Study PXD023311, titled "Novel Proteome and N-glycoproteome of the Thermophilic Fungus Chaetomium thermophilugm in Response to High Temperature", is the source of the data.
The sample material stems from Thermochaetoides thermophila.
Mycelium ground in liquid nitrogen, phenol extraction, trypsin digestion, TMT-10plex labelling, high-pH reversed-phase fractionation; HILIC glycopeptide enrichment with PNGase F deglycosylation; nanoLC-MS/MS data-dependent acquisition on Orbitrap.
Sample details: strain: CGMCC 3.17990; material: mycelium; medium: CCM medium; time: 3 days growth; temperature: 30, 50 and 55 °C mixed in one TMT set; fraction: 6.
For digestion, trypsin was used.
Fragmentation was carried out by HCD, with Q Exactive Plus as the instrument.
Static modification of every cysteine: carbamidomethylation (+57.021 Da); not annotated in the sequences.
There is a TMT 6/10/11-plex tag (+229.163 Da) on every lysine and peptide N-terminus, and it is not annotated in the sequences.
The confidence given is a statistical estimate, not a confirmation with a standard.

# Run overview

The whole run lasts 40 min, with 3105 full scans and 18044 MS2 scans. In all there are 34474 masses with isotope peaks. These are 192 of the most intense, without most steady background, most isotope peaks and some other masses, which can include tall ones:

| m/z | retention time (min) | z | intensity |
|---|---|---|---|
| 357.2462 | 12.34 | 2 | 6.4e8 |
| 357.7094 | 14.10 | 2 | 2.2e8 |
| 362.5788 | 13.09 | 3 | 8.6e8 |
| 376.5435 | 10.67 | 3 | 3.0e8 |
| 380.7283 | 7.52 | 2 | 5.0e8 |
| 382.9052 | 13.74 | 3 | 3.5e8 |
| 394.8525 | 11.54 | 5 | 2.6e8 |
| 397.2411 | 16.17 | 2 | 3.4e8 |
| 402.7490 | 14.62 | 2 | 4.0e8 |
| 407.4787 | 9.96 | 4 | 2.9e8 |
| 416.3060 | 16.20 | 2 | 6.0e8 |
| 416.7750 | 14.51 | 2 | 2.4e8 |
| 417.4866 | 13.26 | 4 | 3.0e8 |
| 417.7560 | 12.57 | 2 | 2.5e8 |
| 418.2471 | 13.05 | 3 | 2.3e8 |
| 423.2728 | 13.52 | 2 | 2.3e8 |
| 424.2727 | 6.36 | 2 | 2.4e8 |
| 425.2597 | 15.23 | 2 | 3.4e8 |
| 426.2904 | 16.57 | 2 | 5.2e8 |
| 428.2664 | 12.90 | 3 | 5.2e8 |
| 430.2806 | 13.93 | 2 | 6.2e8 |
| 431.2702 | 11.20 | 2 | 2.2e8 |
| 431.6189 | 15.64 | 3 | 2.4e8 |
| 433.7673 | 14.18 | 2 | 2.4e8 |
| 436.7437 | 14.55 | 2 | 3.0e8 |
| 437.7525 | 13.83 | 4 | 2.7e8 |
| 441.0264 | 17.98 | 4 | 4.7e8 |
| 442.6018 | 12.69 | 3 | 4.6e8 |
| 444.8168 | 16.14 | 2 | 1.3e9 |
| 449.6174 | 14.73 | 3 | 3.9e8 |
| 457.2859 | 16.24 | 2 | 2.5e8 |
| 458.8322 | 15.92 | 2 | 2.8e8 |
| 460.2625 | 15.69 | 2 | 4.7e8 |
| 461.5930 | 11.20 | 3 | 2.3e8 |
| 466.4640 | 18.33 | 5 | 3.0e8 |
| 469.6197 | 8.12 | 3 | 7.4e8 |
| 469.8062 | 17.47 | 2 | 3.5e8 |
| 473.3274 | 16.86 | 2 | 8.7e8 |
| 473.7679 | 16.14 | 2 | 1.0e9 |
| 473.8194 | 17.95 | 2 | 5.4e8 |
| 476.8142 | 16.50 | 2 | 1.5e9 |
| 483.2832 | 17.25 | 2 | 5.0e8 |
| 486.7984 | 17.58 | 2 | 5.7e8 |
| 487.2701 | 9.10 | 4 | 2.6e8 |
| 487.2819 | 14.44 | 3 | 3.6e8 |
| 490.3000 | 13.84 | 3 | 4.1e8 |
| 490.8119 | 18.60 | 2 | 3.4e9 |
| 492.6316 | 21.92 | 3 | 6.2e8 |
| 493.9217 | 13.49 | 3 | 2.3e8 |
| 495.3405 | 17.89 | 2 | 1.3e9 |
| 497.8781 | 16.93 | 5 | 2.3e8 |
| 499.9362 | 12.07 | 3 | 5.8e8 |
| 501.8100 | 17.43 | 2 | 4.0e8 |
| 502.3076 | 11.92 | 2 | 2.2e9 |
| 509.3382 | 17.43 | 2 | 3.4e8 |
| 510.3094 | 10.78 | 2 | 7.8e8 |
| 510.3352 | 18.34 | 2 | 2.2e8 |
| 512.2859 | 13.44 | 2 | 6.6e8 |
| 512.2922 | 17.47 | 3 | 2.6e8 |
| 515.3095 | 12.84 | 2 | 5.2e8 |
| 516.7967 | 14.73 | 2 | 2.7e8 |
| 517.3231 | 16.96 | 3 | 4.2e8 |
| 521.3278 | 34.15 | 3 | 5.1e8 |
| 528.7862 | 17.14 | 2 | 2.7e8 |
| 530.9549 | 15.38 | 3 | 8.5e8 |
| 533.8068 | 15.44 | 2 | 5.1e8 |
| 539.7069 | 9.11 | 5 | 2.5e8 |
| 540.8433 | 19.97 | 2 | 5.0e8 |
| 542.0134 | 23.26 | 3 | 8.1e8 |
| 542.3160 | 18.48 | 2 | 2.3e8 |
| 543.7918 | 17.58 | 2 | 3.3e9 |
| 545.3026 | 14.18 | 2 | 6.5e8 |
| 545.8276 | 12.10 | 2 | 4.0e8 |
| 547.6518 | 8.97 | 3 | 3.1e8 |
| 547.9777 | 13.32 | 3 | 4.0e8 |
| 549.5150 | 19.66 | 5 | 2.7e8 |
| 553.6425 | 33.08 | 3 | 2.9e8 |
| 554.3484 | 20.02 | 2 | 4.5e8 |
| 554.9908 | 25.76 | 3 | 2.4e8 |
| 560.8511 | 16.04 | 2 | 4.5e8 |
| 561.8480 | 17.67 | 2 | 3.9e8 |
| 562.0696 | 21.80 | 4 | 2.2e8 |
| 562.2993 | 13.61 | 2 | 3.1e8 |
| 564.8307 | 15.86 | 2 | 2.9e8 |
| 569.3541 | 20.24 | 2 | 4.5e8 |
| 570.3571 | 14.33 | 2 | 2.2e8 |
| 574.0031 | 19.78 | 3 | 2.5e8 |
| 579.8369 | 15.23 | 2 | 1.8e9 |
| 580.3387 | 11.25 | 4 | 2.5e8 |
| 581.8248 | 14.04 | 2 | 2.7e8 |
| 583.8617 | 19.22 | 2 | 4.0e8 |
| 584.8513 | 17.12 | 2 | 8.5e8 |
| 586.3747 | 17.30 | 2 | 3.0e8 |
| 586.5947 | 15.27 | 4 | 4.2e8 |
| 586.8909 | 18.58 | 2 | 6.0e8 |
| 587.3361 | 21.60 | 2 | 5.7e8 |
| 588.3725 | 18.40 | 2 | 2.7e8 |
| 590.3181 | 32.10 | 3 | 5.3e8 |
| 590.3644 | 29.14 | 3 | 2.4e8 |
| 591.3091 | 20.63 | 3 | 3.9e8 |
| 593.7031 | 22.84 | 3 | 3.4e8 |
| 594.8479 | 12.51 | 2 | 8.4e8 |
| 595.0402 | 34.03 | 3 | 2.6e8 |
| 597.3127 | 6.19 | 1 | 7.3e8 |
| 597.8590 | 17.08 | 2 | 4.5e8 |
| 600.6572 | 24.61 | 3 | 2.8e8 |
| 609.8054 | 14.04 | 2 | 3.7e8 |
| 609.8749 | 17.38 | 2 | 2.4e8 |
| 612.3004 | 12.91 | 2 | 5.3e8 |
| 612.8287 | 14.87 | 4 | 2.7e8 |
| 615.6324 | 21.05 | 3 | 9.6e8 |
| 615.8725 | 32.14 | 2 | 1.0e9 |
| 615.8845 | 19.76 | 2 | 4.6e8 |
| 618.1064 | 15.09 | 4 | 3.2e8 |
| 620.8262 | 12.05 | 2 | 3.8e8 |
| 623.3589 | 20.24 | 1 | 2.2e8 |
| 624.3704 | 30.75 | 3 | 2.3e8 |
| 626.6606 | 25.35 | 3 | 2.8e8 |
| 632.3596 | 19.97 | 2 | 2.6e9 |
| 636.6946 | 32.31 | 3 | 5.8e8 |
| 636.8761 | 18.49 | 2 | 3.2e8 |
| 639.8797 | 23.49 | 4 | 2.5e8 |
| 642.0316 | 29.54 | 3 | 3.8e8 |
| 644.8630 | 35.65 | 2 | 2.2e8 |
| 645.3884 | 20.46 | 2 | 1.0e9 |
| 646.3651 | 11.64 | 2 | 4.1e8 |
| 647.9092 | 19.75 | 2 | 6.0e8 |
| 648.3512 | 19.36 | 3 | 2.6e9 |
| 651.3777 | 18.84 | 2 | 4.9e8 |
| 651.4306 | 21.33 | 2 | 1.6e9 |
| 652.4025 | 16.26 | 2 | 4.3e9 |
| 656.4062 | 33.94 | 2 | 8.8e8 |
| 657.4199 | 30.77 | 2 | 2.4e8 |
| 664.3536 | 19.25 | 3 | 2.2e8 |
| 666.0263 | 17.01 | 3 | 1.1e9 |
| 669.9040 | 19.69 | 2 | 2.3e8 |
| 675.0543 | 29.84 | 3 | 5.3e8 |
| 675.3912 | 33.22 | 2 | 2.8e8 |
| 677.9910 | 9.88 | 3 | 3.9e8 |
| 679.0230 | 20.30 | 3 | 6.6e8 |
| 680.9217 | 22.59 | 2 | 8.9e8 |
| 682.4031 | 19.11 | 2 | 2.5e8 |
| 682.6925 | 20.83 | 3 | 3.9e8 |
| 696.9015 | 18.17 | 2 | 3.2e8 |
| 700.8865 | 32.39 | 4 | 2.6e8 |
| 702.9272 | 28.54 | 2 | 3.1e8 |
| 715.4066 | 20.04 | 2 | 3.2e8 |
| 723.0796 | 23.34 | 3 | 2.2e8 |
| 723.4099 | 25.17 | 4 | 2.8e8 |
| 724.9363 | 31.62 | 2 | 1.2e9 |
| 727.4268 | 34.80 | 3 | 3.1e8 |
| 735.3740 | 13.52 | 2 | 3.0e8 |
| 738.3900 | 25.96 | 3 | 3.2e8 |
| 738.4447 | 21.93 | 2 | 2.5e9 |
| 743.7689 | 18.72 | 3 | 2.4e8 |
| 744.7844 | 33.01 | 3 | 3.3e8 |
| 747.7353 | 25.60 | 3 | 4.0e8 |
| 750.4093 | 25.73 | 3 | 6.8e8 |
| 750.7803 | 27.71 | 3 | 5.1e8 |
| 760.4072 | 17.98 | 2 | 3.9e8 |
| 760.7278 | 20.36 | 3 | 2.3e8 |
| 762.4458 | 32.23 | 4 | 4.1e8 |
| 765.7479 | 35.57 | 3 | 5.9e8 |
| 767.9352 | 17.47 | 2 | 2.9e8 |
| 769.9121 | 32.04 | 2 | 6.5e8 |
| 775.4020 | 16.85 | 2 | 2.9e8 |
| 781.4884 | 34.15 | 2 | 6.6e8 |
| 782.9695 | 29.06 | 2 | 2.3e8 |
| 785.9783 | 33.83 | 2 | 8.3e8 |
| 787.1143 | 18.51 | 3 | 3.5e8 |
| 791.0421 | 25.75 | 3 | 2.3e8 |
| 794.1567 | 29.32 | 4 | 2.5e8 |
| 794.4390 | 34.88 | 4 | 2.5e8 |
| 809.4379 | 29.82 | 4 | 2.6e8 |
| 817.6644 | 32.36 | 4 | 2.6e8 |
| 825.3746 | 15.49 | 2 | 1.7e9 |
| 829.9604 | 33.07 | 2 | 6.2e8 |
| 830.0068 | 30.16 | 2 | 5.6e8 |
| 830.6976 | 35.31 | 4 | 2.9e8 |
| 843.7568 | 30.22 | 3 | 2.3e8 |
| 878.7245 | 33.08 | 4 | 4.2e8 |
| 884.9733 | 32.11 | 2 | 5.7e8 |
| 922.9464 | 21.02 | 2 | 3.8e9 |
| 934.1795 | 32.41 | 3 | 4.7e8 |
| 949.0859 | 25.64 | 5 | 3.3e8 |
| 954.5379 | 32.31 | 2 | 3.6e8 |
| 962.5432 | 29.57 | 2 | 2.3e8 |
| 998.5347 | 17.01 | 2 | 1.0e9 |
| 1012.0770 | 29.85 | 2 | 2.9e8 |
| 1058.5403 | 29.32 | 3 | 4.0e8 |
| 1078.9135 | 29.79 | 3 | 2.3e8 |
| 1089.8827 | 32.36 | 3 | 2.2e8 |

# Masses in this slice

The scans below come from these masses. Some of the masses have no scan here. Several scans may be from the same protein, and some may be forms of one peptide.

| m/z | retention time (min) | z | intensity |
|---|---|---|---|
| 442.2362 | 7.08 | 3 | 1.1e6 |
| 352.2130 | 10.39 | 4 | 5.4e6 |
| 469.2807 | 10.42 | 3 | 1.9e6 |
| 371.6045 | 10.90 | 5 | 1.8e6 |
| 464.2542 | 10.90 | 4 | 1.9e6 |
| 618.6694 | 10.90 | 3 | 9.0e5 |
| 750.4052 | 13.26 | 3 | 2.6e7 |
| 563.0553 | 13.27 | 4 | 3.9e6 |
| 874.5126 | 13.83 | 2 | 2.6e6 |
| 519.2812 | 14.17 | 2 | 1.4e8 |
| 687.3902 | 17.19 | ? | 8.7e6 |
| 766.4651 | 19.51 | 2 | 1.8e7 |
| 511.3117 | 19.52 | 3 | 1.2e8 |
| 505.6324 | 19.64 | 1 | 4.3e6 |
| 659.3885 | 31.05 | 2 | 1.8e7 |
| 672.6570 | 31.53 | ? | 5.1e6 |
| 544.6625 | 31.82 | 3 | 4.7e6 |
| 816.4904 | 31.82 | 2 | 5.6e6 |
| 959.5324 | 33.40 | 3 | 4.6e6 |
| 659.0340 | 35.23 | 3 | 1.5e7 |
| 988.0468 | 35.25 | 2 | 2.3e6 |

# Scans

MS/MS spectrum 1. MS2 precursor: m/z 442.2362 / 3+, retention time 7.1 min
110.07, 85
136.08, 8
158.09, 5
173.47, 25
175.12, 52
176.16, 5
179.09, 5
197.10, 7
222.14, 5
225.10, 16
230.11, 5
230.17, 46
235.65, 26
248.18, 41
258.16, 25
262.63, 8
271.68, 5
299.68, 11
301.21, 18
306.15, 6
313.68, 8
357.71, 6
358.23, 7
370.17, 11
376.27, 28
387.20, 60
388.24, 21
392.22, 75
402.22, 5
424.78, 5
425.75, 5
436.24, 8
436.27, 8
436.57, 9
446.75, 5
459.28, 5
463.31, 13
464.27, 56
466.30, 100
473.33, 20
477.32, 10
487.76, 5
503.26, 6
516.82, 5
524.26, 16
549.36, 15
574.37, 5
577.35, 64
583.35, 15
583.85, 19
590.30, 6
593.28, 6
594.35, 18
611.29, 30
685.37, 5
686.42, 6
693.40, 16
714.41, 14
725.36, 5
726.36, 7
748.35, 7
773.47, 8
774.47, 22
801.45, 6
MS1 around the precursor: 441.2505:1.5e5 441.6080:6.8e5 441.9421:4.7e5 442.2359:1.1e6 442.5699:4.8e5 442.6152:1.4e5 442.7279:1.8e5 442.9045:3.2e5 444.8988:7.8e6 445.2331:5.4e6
Peptide call: AYLHSHPDR (confident, 99%)
Protein: Dolichyl-phosphate-mannose--protein mannosyltransferase (CTHT_0059600, G0SET1, Chaetomium thermophilum)
Fragment ions:
y1 +R: 175.12
y3 +PD: 387.20
y4 +H: 524.26
y4^2: 262.63
y5 +S: 611.29
y5^2: 306.15
y6 +H: 748.35
b1 +A: 301.21
b2 +Y: 464.27
b3 +L: 577.35
b4 +H: 714.41
b4^2: 357.71
b5 +S: 801.45
y1-NH3: 158.09
y3-NH3: 370.17
y5-H2O: 593.28
b5-H2O^2: 392.22
a2: 436.27
a3: 549.36
a4: 686.42
precursor-H2O^3: 436.24
internal HS-CO: 197.10
internal HS: 225.10
H immonium: 110.07
Y immonium: 136.08
intact tag: 230.17
precursor-H2O^3 M+1: 436.57

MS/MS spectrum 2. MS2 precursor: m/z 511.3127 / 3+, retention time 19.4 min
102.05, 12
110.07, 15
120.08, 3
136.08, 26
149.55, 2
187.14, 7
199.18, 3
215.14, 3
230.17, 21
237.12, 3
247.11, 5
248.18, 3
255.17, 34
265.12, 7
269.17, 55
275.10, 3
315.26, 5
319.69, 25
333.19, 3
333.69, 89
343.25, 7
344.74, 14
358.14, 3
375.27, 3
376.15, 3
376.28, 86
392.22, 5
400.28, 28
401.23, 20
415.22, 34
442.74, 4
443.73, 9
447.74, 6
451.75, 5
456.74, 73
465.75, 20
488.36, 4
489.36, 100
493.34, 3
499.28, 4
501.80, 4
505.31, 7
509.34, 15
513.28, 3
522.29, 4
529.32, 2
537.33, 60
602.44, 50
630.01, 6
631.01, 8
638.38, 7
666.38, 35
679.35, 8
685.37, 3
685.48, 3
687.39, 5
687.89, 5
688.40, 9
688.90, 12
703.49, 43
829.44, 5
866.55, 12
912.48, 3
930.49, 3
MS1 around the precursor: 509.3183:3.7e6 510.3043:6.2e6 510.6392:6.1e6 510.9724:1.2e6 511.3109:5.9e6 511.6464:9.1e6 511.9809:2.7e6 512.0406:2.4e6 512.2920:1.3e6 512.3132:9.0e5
Peptide call: IGHEYTLIK (confident, 99%)
Protein: Inhibitor I9 domain-containing protein (CTHT_0030080, G0S3P0, Chaetomium thermophilum)
Fragment ions:
y1 +K: 376.28
y2 +I: 489.36
y3 +L: 602.44
y4 +T: 703.49
y5 +Y: 866.55
b1 +I: 343.25
b2 +G: 400.28
b3 +H: 537.33
b3^2: 269.17
b4 +E: 666.38
b4^2: 333.69
b5 +Y: 829.44
b5^2: 415.22
b6 +T: 930.49
b6^2: 465.75
b7^2 +L: 522.29
y4-H2O: 685.48
b6-H2O: 912.48
b6-H2O^2: 456.74
b7-H2O^2: 513.28
a1: 315.26
a3: 509.34
a4: 638.38
precursor-H2O^3: 505.31
internal TL-CO: 187.14
internal TL: 215.14
internal YT-CO: 237.12
internal YT-H2O: 247.11
internal YT: 265.12
E immonium: 102.05
H immonium: 110.07
Y immonium: 136.08
intact tag: 230.17

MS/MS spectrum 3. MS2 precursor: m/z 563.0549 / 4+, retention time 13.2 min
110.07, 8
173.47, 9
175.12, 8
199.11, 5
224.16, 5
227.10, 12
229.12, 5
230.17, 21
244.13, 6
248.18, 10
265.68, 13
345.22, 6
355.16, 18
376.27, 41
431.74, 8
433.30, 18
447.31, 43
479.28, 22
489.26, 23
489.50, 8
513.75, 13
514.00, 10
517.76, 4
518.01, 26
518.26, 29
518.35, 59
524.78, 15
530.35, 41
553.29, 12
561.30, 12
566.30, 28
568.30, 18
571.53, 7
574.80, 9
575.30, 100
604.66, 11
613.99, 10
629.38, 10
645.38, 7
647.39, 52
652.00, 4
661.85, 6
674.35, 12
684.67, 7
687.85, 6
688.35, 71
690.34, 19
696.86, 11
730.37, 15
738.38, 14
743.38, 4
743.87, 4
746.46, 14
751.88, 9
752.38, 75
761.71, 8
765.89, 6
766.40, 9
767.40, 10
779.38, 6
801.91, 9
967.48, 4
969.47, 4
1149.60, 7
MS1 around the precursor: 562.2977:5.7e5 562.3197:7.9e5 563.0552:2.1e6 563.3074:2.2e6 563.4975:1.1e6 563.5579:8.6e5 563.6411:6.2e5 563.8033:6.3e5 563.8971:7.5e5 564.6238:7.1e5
Peptide call: CKDDATPEQVEAAK (confident, 99%)
Protein: Inhibitor I9 domain-containing protein (CTHT_0030080, G0S3P0, Chaetomium thermophilum)
Fragment ions:
y1 +K: 376.27
y2 +A: 447.31
y2^2: 224.16
y3 +A: 518.35
y4 +E: 647.39
y5 +V: 746.46
y12^2: 751.88
b3^2 +CKD: 431.74
b4^2 +D: 489.26
b5^2 +A: 524.78
b6 +T: 1149.60
b6^2: 575.30
b8^2 +PE: 688.35
b9^2 +Q: 752.38
b10^2 +V: 801.91
y4-H2O: 629.38
b6-H2O^2: 566.30
b9-H2O^2: 743.38
internal TP: 199.11
internal PE: 227.10
internal VE: 229.12
internal PEQ: 355.16
intact tag: 230.17
b9-H2O^2 M+1: 743.87

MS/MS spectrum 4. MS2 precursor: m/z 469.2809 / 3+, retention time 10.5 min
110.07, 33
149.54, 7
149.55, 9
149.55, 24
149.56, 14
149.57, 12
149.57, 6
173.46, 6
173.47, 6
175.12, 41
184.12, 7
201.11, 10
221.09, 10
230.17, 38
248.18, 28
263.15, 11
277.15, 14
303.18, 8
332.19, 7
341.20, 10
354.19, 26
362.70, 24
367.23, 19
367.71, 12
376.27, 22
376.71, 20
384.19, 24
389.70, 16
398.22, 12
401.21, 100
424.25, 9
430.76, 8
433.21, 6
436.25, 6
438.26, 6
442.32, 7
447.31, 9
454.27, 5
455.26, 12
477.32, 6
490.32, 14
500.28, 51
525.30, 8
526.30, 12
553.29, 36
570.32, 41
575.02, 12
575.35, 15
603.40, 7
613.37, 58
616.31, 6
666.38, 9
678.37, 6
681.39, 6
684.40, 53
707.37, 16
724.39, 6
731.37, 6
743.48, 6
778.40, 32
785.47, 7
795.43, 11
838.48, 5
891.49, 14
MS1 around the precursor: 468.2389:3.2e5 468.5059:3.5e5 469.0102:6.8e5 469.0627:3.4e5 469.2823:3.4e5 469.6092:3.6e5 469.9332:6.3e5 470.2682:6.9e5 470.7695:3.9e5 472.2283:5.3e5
Peptide call: AHLDHLNK (likely, 65%); alternatively HALDHLNK (unlikely, 10%); alternatively AHDLHLNK (unlikely, 10%)
The peaks leave doubt about the order of one residue pair.
Protein: phosphoadenylyl-sulfate reductase (thioredoxin) (CTHT_0012230, G0S138, Chaetomium thermophilum), if the peptide is right
Fragment ions under the best match:
y1 +K: 376.27
y2 +N: 490.32
y3 +L: 603.40
b2 +AH: 438.26
b4 +LD: 666.38
H immonium: 110.07
intact tag: 230.17

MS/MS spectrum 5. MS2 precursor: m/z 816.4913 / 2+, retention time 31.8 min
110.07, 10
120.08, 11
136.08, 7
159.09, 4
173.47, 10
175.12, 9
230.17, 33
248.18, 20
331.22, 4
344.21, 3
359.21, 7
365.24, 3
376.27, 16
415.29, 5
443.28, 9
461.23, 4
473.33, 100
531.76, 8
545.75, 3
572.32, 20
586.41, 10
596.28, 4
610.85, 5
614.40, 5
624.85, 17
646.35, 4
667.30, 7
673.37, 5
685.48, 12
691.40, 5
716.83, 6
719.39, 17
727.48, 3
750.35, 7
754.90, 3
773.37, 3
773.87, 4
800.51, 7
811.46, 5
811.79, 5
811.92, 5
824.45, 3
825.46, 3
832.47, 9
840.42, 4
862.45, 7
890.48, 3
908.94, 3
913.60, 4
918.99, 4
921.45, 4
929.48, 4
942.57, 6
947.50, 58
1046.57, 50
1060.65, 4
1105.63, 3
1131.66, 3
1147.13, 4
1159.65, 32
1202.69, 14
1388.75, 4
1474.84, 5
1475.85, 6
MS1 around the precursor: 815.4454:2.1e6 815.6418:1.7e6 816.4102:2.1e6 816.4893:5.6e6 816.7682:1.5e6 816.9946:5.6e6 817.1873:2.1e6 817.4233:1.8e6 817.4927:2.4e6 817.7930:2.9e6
Peptide call: GGVEFLDVIPK (confident, 99%)
Protein: Phenylacetyl-CoA ligase-like protein (CTHT_0008210, G0RZZ9, Chaetomium thermophilum)
Fragment ions:
y1 +K: 376.27
y2 +P: 473.33
y3 +I: 586.41
y4 +V: 685.48
y5 +D: 800.51
y7 +FL: 1060.65
b2 +GG: 344.21
b3 +V: 443.28
b4 +E: 572.32
b5 +F: 719.39
b6 +L: 832.47
b7 +D: 947.50
b8 +V: 1046.57
b9 +I: 1159.65
b7-H2O: 929.48
a3: 415.29
a5: 691.40
a9: 1131.66
F immonium: 120.08
intact tag: 230.17

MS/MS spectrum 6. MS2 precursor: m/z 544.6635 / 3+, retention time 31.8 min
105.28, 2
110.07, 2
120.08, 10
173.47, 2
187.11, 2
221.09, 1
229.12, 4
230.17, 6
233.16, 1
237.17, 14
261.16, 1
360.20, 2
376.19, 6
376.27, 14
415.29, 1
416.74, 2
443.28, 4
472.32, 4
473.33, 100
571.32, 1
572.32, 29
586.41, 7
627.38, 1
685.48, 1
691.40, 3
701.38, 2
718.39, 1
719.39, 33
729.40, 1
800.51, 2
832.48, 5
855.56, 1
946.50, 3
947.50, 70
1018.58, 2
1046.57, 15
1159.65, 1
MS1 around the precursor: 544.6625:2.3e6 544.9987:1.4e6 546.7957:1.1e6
Same neutral mass as scan 5, at another charge and at about the same time. Recurring here: that scan's b7, b8, b9, y1, y2, y3, y4 and y5.
Peptide call: GGVEFLDVIPK (confident, 99%)
Protein: Phenylacetyl-CoA ligase-like protein (CTHT_0008210, G0RZZ9, Chaetomium thermophilum)
Fragment ions:
y1 +K: 376.27
y2 +P: 473.33
y2^2: 237.17
y3 +I: 586.41
y4 +V: 685.48
y5 +D: 800.51
b3 +GGV: 443.28
b4 +E: 572.32
b5 +F: 719.39
b6 +L: 832.48
b7 +D: 947.50
b8 +V: 1046.57
b9 +I: 1159.65
b5-H2O: 701.38
a3: 415.29
a5: 691.40
a8: 1018.58
internal VE: 229.12
internal FL-CO: 233.16
internal FL: 261.16
internal VEF: 376.19
F immonium: 120.08
intact tag: 230.17

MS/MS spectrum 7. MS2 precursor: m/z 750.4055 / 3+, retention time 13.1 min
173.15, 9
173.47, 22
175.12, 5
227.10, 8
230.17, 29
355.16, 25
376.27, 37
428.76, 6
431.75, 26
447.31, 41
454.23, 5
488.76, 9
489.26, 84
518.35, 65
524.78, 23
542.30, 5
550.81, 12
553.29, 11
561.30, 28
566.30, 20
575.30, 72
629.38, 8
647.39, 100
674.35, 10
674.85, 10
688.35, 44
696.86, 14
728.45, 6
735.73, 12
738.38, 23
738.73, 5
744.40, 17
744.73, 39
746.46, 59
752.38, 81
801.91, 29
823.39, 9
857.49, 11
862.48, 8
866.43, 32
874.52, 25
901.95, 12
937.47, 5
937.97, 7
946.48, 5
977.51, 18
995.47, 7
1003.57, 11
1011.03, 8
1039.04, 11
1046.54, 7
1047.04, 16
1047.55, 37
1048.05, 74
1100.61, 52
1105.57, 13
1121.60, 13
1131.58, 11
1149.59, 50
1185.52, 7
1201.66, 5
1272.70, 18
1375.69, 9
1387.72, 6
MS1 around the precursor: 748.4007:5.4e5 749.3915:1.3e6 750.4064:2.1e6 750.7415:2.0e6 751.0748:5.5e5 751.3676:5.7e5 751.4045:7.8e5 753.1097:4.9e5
The same neutral mass as scan 3, in a different charge state and at about the same time. Recurring here: scan 3's b8^2, b9^2, b10^2, y1, y2, y3, y4 and y5.
Peptide call: CKDDATPEQVEAAK (confident, 99%)
Protein: Inhibitor I9 domain-containing protein (CTHT_0030080, G0S3P0, Chaetomium thermophilum)
Fragment ions:
y1 +K: 376.27
y2 +A: 447.31
y3 +A: 518.35
y4 +E: 647.39
y5 +V: 746.46
y6 +Q: 874.52
y7 +E: 1003.57
y8 +P: 1100.61
y8^2: 550.81
y9 +T: 1201.66
y10 +A: 1272.70
y11 +D: 1387.72
b3 +CKD: 862.48
b3^2: 431.75
b4 +D: 977.51
b4^2: 489.26
b5^2 +A: 524.78
b6 +T: 1149.59
b6^2: 575.30
b8 +PE: 1375.69
b8^2: 688.35
b9^2 +Q: 752.38
b10^2 +V: 801.91
b11^2 +E: 866.43
b12^2 +A: 901.95
b13^2 +A: 937.47
y4-H2O: 629.38
y5-H2O: 728.45
y6-NH3: 857.49
y6-H2O^2: 428.76
y8-NH3^2: 542.30
b6-H2O: 1131.58
b6-H2O^2: 566.30
a6: 1121.60
precursor-H2O^3: 744.40
precursor-NH3^3: 744.73
internal PE: 227.10
internal PEQ: 355.16
internal PEQV: 454.23
intact tag: 230.17
b13^2 M+1: 937.97

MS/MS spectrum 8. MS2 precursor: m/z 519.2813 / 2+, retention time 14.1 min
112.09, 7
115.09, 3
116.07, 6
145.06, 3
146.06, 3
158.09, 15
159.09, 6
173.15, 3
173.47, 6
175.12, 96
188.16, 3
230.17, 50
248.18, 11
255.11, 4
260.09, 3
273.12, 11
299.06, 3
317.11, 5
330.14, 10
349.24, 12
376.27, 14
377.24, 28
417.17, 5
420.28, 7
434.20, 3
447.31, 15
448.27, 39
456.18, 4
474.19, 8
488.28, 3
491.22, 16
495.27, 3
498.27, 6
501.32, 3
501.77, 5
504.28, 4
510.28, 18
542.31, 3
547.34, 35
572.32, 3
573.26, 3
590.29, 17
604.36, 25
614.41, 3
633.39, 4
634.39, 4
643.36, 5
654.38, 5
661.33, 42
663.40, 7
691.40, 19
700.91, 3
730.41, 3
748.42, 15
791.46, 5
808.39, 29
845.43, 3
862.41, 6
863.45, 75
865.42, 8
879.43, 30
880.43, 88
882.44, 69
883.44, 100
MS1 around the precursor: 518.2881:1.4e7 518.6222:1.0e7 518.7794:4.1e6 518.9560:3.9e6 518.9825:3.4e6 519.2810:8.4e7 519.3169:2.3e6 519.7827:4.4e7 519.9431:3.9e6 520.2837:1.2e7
Peptide call: FAVGSGDR (confident, 99%)
Protein: Actin-related protein 2/3 complex subunit (CTHT_0054040, G0SBL8, Chaetomium thermophilum)
Fragment ions:
y1 +R: 175.12
y4 +SGD: 434.20
y5 +G: 491.22
y6 +V: 590.29
y7 +A: 661.33
b1 +F: 377.24
b2 +A: 448.27
b3 +V: 547.34
b4 +G: 604.36
b5 +S: 691.40
b6 +G: 748.42
b7 +D: 863.45
y1-NH3: 158.09
y2-NH3: 273.12
y3-NH3: 330.14
y4-NH3: 417.17
y5-NH3: 474.19
y6-NH3: 573.26
b6-H2O: 730.41
b7-H2O: 845.43
a1: 349.24
a2: 420.28
a5: 663.40
precursor-H2O^2: 510.28
internal GS: 145.06
internal SGD: 260.09
internal GSGD: 317.11
R-NH3 immonium: 112.09
intact tag: 230.17

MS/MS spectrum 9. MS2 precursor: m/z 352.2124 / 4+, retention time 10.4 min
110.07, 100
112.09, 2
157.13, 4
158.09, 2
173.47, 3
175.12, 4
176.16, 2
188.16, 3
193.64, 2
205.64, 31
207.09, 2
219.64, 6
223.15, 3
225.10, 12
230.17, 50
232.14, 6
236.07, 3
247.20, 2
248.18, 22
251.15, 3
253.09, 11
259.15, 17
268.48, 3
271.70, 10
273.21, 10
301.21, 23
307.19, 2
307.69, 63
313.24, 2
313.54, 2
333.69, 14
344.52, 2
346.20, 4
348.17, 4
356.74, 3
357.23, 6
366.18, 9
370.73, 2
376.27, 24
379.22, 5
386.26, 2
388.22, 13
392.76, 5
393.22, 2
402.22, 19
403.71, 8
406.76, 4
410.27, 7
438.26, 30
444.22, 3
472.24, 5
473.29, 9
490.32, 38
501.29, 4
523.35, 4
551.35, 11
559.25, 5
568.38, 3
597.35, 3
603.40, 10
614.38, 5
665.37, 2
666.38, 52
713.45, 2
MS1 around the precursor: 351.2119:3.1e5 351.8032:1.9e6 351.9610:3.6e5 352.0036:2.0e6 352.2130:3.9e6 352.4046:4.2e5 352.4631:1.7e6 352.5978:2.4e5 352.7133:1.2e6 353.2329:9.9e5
Peptide call: AHLDHLNK (confident, 99%)
Protein: phosphoadenylyl-sulfate reductase (thioredoxin) (CTHT_0012230, G0S138, Chaetomium thermophilum)
Fragment ions:
y1 +K: 376.27
y2 +N: 490.32
y3 +L: 603.40
y4^2 +H: 370.73
b1 +A: 301.21
b2 +H: 438.26
b2^2: 219.64
b3 +L: 551.35
b4 +D: 666.38
b4^2: 333.69
b5^2 +H: 402.22
b5^3: 268.48
y2-NH3: 473.29
b5-H2O^2: 393.22
a1: 273.21
a2: 410.27
a3: 523.35
internal HL-CO: 223.15
internal DH-CO: 225.10
internal HL: 251.15
internal DH: 253.09
internal HLD: 366.18
H immonium: 110.07
intact tag: 230.17

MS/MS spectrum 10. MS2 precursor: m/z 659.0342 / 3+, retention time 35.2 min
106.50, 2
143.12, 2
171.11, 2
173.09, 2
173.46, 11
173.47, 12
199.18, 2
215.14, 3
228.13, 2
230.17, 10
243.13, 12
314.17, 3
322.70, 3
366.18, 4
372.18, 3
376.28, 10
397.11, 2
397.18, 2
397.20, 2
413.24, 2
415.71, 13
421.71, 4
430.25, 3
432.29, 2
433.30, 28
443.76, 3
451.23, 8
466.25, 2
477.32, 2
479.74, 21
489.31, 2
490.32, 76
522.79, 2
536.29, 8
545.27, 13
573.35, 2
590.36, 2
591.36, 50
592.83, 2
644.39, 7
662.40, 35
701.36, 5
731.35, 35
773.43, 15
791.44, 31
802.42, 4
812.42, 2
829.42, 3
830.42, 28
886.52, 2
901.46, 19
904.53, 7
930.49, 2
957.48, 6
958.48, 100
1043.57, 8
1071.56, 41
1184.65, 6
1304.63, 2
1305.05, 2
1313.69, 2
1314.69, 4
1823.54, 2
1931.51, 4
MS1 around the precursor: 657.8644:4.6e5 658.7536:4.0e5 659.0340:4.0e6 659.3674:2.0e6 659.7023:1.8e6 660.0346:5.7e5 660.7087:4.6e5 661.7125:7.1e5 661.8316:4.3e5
Peptide call: AEDWVAGLLEATGGK (confident, 99%)
Protein: Quinone oxidoreductase-like protein (CTHT_0051430, G0SDD8, Chaetomium thermophilum)
Fragment ions:
y1 +K: 376.28
y2 +G: 433.30
y3 +G: 490.32
y4 +T: 591.36
y5 +A: 662.40
y6 +E: 791.44
y7 +L: 904.53
b2 +AE: 430.25
b3 +D: 545.27
b4 +W: 731.35
b5 +V: 830.42
b6 +A: 901.46
b7 +G: 958.48
b8 +L: 1071.56
b9 +L: 1184.65
b10 +E: 1313.69
y4-H2O: 573.35
y5-H2O: 644.39
y5-H2O^2: 322.70
y7-H2O: 886.52
y7-H2O^2: 443.76
y14-NH3^2: 829.42
b5-H2O: 812.42
a5: 802.42
a7: 930.49
a8: 1043.57
internal VA-CO: 143.12
internal VA: 171.11
internal AT: 173.09
internal LE-CO: 215.14
internal VAG: 228.13
internal LE: 243.13
internal LEA: 314.17
internal GLLE: 413.24
intact tag: 230.17

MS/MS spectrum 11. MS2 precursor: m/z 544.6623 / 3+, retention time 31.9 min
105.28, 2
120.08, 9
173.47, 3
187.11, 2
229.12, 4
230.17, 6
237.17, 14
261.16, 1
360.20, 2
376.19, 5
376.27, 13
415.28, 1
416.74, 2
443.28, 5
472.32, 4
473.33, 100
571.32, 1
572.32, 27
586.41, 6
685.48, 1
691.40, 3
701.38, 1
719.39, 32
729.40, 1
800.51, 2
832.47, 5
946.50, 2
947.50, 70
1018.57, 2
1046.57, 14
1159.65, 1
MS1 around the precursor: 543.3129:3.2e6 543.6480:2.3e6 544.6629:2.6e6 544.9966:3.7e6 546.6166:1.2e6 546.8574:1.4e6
The same neutral mass as scan 5, at another charge and at about the same time. Recurring here: scan 5's b7, b8, b9, y1, y2, y3, y4 and y5.
Peptide call: GGVEFLDVIPK (confident, 99%)
Protein: Phenylacetyl-CoA ligase-like protein (CTHT_0008210, G0RZZ9, Chaetomium thermophilum)
Fragment ions:
y1 +K: 376.27
y2 +P: 473.33
y2^2: 237.17
y3 +I: 586.41
y4 +V: 685.48
y5 +D: 800.51
b3 +GGV: 443.28
b4 +E: 572.32
b5 +F: 719.39
b6 +L: 832.47
b7 +D: 947.50
b8 +V: 1046.57
b9 +I: 1159.65
b5-H2O: 701.38
a3: 415.28
a5: 691.40
a8: 1018.57
internal VE: 229.12
internal FL: 261.16
internal VEF: 376.19
F immonium: 120.08
intact tag: 230.17

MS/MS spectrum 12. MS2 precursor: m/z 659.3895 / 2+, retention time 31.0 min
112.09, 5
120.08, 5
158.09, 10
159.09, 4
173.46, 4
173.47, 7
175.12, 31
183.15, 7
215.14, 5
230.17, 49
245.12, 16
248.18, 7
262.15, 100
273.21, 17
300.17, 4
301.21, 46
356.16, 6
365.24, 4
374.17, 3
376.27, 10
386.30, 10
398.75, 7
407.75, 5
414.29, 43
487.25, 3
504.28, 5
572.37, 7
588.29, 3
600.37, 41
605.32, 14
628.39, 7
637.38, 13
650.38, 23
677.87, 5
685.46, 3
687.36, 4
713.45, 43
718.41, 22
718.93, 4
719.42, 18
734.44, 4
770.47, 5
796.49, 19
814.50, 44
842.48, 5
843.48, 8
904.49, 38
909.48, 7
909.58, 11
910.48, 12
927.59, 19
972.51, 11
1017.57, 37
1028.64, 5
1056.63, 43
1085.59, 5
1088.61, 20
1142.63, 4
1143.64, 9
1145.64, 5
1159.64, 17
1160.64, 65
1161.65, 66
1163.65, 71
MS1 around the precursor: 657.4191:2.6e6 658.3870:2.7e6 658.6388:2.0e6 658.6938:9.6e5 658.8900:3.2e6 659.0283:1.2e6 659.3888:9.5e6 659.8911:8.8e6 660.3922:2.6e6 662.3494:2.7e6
Peptide call: ALWLTLESR (confident, 99%)
Protein: Ribosomal protein (CTHT_0034790, G0S6G0, Chaetomium thermophilum)
Fragment ions:
y1 +R: 175.12
y2 +S: 262.15
y4 +LE: 504.28
y5 +T: 605.32
y6 +L: 718.41
y7 +W: 904.49
y8 +L: 1017.57
b1 +A: 301.21
b2 +L: 414.29
b3 +W: 600.37
b4 +L: 713.45
b5 +T: 814.50
b6 +L: 927.59
b7 +E: 1056.63
y1-NH3: 158.09
y2-NH3: 245.12
y3-NH3: 374.17
y4-NH3: 487.25
y5-NH3: 588.29
b5-H2O: 796.49
b6-H2O: 909.58
a1: 273.21
a2: 386.30
a3: 572.37
a4: 685.46
precursor-H2O^2: 650.38
internal LT: 215.14
internal LW: 300.17
R-NH3 immonium: 112.09
W immonium: 159.09
intact tag: 230.17

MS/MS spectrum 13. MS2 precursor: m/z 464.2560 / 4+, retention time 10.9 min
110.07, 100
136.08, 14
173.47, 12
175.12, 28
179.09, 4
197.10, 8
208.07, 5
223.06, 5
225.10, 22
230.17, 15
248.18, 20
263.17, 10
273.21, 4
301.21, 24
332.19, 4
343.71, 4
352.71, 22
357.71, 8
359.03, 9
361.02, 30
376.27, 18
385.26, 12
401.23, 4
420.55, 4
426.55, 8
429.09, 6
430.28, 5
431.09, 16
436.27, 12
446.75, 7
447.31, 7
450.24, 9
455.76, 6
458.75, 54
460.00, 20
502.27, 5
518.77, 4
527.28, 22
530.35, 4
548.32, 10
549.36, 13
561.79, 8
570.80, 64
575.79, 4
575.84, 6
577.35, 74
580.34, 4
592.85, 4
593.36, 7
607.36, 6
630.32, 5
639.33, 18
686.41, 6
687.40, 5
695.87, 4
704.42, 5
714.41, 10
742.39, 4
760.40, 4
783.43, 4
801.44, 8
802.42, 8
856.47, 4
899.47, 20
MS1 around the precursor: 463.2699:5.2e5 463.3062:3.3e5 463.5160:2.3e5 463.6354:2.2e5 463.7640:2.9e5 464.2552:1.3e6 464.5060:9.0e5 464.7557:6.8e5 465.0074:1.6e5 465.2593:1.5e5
Relative to scan 1, this peptide measures about 529.31 Da heavier. Shared peaks include that scan's b1, b3, b4, b4^2, b5 and y1. Moved by the same mass, divided by the ion's charge: that scan's y4^2 to 527.28 (y8^2 here), y5^2 to 570.80 (y9^2 here).
Peptide call: AYLHSHPDRYPLR (confident, 99%)
Protein: Dolichyl-phosphate-mannose--protein mannosyltransferase (CTHT_0059600, G0SET1, Chaetomium thermophilum)
Fragment ions:
y1 +R: 175.12
y3 +PL: 385.26
y4 +Y: 548.32
y5 +R: 704.42
y5^2: 352.71
y7^2 +PD: 458.75
y8^2 +H: 527.28
y9^2 +S: 570.80
y10^2 +H: 639.33
y10^3: 426.55
y11^2 +L: 695.87
b1 +A: 301.21
b3 +YL: 577.35
b4 +H: 714.41
b4^2: 357.71
b5 +S: 801.44
b5^2: 401.23
y5-NH3: 687.40
y6-NH3: 802.42
y7-NH3: 899.47
y7-NH3^2: 450.24
y8-NH3^2: 518.77
y9-H2O^2: 561.79
y10-H2O^2: 630.32
b5-H2O: 783.43
a1: 273.21
a2: 436.27
a3: 549.36
precursor-NH3^4: 460.00
internal HS-CO: 197.10
internal HS: 225.10
internal PDRYPL: 742.39
H immonium: 110.07
Y immonium: 136.08
intact tag: 230.17

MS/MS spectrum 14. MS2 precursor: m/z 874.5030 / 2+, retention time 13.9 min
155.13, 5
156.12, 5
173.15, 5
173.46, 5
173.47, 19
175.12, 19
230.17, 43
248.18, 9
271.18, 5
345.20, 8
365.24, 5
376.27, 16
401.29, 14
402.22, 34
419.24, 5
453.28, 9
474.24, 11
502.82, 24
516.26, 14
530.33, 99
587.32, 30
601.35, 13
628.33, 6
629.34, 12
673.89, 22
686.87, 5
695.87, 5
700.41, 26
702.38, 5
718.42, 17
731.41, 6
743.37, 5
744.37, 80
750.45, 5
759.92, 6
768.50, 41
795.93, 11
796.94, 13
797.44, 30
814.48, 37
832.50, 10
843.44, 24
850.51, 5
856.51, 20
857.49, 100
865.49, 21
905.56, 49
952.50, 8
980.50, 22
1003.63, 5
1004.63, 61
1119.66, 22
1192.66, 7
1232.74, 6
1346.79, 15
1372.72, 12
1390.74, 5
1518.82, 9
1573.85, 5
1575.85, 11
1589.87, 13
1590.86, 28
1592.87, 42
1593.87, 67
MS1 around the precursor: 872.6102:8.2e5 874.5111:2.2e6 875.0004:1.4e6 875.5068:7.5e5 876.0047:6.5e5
Peptide call: unassigned

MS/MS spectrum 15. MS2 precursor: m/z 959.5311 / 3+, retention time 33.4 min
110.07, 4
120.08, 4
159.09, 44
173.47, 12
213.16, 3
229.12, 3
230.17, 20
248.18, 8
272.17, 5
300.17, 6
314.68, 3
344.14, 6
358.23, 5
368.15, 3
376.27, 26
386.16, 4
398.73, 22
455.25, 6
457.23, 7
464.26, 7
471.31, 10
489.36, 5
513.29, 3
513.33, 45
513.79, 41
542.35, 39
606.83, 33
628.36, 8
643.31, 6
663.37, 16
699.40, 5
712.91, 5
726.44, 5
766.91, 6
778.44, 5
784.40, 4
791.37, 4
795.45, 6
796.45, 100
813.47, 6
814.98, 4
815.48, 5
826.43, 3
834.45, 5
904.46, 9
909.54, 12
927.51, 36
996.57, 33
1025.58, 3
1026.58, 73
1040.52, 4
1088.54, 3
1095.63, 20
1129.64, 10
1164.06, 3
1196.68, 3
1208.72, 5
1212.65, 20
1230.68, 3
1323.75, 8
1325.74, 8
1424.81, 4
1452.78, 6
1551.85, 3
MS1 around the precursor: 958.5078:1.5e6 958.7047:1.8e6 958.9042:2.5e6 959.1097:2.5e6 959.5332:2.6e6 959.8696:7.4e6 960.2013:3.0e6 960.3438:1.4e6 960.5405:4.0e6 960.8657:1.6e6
Peptide call: QIAPSSNVWLVEDIVSLPADHK (confident, 99%)
Protein: Dolichyl-phosphate-mannose--protein mannosyltransferase (CTHT_0059600, G0SET1, Chaetomium thermophilum)
Fragment ions:
y1 +K: 376.27
y2 +H: 513.33
y3 +D: 628.36
y3^2: 314.68
y4 +A: 699.40
y5 +P: 796.45
y5^2: 398.73
y6 +L: 909.54
y7 +S: 996.57
y8 +V: 1095.63
y9 +I: 1208.72
y10 +D: 1323.75
y11 +E: 1452.78
y12 +V: 1551.85
b1 +Q: 358.23
b2 +I: 471.31
b3 +A: 542.35
b5 +PS: 726.44
b6 +S: 813.47
b7 +N: 927.51
b8 +V: 1026.58
b9 +W: 1212.65
b10 +L: 1325.74
b11 +V: 1424.81
y5-H2O: 778.44
b6-H2O: 795.45
internal LV: 213.16
internal VE: 229.12
internal WL-CO: 272.17
internal WL: 300.17
internal VED: 344.14
internal PSSN: 386.16
internal LVED: 457.23
H immonium: 110.07
W immonium: 159.09
intact tag: 230.17

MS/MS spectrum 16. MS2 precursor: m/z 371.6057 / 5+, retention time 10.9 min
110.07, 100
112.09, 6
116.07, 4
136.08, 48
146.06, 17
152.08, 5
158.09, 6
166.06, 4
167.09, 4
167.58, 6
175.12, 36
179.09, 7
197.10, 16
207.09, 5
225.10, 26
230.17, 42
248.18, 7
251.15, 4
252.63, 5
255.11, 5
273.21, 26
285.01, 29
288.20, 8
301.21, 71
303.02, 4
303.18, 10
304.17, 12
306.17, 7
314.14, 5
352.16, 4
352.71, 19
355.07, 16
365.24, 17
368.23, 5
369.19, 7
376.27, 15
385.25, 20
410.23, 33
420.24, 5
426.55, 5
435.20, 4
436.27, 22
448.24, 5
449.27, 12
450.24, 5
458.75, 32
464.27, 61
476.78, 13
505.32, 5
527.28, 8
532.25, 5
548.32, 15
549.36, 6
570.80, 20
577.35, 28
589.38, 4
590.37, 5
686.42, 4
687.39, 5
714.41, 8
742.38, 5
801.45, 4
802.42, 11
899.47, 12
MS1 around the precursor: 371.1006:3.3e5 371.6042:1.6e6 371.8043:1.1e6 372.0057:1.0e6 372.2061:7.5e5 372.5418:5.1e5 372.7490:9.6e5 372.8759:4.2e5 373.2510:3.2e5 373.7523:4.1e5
The same neutral mass as scan 13, at another charge and at about the same time. Shared peaks include that scan's y1, y3, y4, y5^2, y7^2, y8^2, y9^2 and y10^3.
Peptide call: AYLHSHPDRYPLR (confident, 99%)
Protein: Dolichyl-phosphate-mannose--protein mannosyltransferase (CTHT_0059600, G0SET1, Chaetomium thermophilum)
Fragment ions:
y1 +R: 175.12
y2 +L: 288.20
y3 +P: 385.25
y4 +Y: 548.32
y5^2 +R: 352.71
y6^2 +D: 410.23
y7^2 +P: 458.75
y7^3: 306.17
y8^2 +H: 527.28
y9^2 +S: 570.80
y10^3 +H: 426.55
b1 +A: 301.21
b2 +Y: 464.27
b3 +L: 577.35
b4 +H: 714.41
b5 +S: 801.45
y1-NH3: 158.09
y3-NH3: 368.23
y5-NH3: 687.39
y6-NH3: 802.42
y7-NH3: 899.47
y7-NH3^2: 450.24
a1: 273.21
a2: 436.27
a3: 549.36
a4: 686.42
internal HS-CO: 197.10
internal HS-H2O: 207.09
internal HS: 225.10
internal LH: 251.15
internal PDR: 369.19
internal DRY: 435.20
internal PDRY: 532.25
internal PDRYPL: 742.38
H immonium: 110.07
R-NH3 immonium: 112.09
Y immonium: 136.08
intact tag: 230.17

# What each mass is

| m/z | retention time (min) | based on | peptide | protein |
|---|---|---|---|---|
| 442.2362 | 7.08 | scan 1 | AYLHSHPDR | Dolichyl-phosphate-mannose--protein mannosyltransferase (G0SET1) |
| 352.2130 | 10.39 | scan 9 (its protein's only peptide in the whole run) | AHLDHLNK | phosphoadenylyl-sulfate reductase (thioredoxin) (G0S138) (rests on one peptide) |
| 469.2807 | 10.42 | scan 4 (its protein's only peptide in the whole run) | AHLDHLNK (uncertain) | phosphoadenylyl-sulfate reductase (thioredoxin) (G0S138), if the peptide is right (rests on one peptide) |
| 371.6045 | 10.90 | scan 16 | AYLHSHPDRYPLR | Dolichyl-phosphate-mannose--protein mannosyltransferase (G0SET1) |
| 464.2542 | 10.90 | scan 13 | AYLHSHPDRYPLR | Dolichyl-phosphate-mannose--protein mannosyltransferase (G0SET1) |
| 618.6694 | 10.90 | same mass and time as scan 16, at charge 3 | AYLHSHPDRYPLR | Dolichyl-phosphate-mannose--protein mannosyltransferase (G0SET1) |
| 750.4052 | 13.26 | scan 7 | CKDDATPEQVEAAK | Inhibitor I9 domain-containing protein (G0S3P0) |
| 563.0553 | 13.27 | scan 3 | CKDDATPEQVEAAK | Inhibitor I9 domain-containing protein (G0S3P0) |
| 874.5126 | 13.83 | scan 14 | unknown | - |
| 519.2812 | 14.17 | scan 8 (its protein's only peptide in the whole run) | FAVGSGDR | Actin-related protein 2/3 complex subunit (G0SBL8) (rests on one peptide) |
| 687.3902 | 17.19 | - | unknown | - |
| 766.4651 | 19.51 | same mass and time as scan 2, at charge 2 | IGHEYTLIK | Inhibitor I9 domain-containing protein (G0S3P0) |
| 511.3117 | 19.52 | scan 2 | IGHEYTLIK | Inhibitor I9 domain-containing protein (G0S3P0) |
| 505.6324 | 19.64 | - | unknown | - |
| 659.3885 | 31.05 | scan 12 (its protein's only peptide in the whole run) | ALWLTLESR | Ribosomal protein (G0S6G0) (rests on one peptide) |
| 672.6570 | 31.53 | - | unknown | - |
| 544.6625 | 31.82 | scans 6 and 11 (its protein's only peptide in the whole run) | GGVEFLDVIPK | Phenylacetyl-CoA ligase-like protein (G0RZZ9) (rests on one peptide) |
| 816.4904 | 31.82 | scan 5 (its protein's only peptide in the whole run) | GGVEFLDVIPK | Phenylacetyl-CoA ligase-like protein (G0RZZ9) (rests on one peptide) |
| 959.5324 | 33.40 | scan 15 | QIAPSSNVWLVEDIVSLPADHK | Dolichyl-phosphate-mannose--protein mannosyltransferase (G0SET1) |
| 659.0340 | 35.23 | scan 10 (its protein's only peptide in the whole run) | AEDWVAGLLEATGGK | Quinone oxidoreductase-like protein (G0SDD8) (rests on one peptide) |
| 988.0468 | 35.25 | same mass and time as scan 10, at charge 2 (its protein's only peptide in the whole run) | AEDWVAGLLEATGGK | Quinone oxidoreductase-like protein (G0SDD8) (rests on one peptide) |

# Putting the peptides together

- Scans 1, 13, 15 and 16: 3 peptides of Dolichyl-phosphate-mannose--protein mannosyltransferase (CTHT_0059600, G0SET1, Chaetomium thermophilum). These scans cover residues 355-367 and 513-534 of its 784 residues.
- Scans 2, 3 and 7: 2 peptides of Inhibitor I9 domain-containing protein (CTHT_0030080, G0S3P0, Chaetomium thermophilum). These scans cover residues 8-21 and 31-39 of its 71 residues.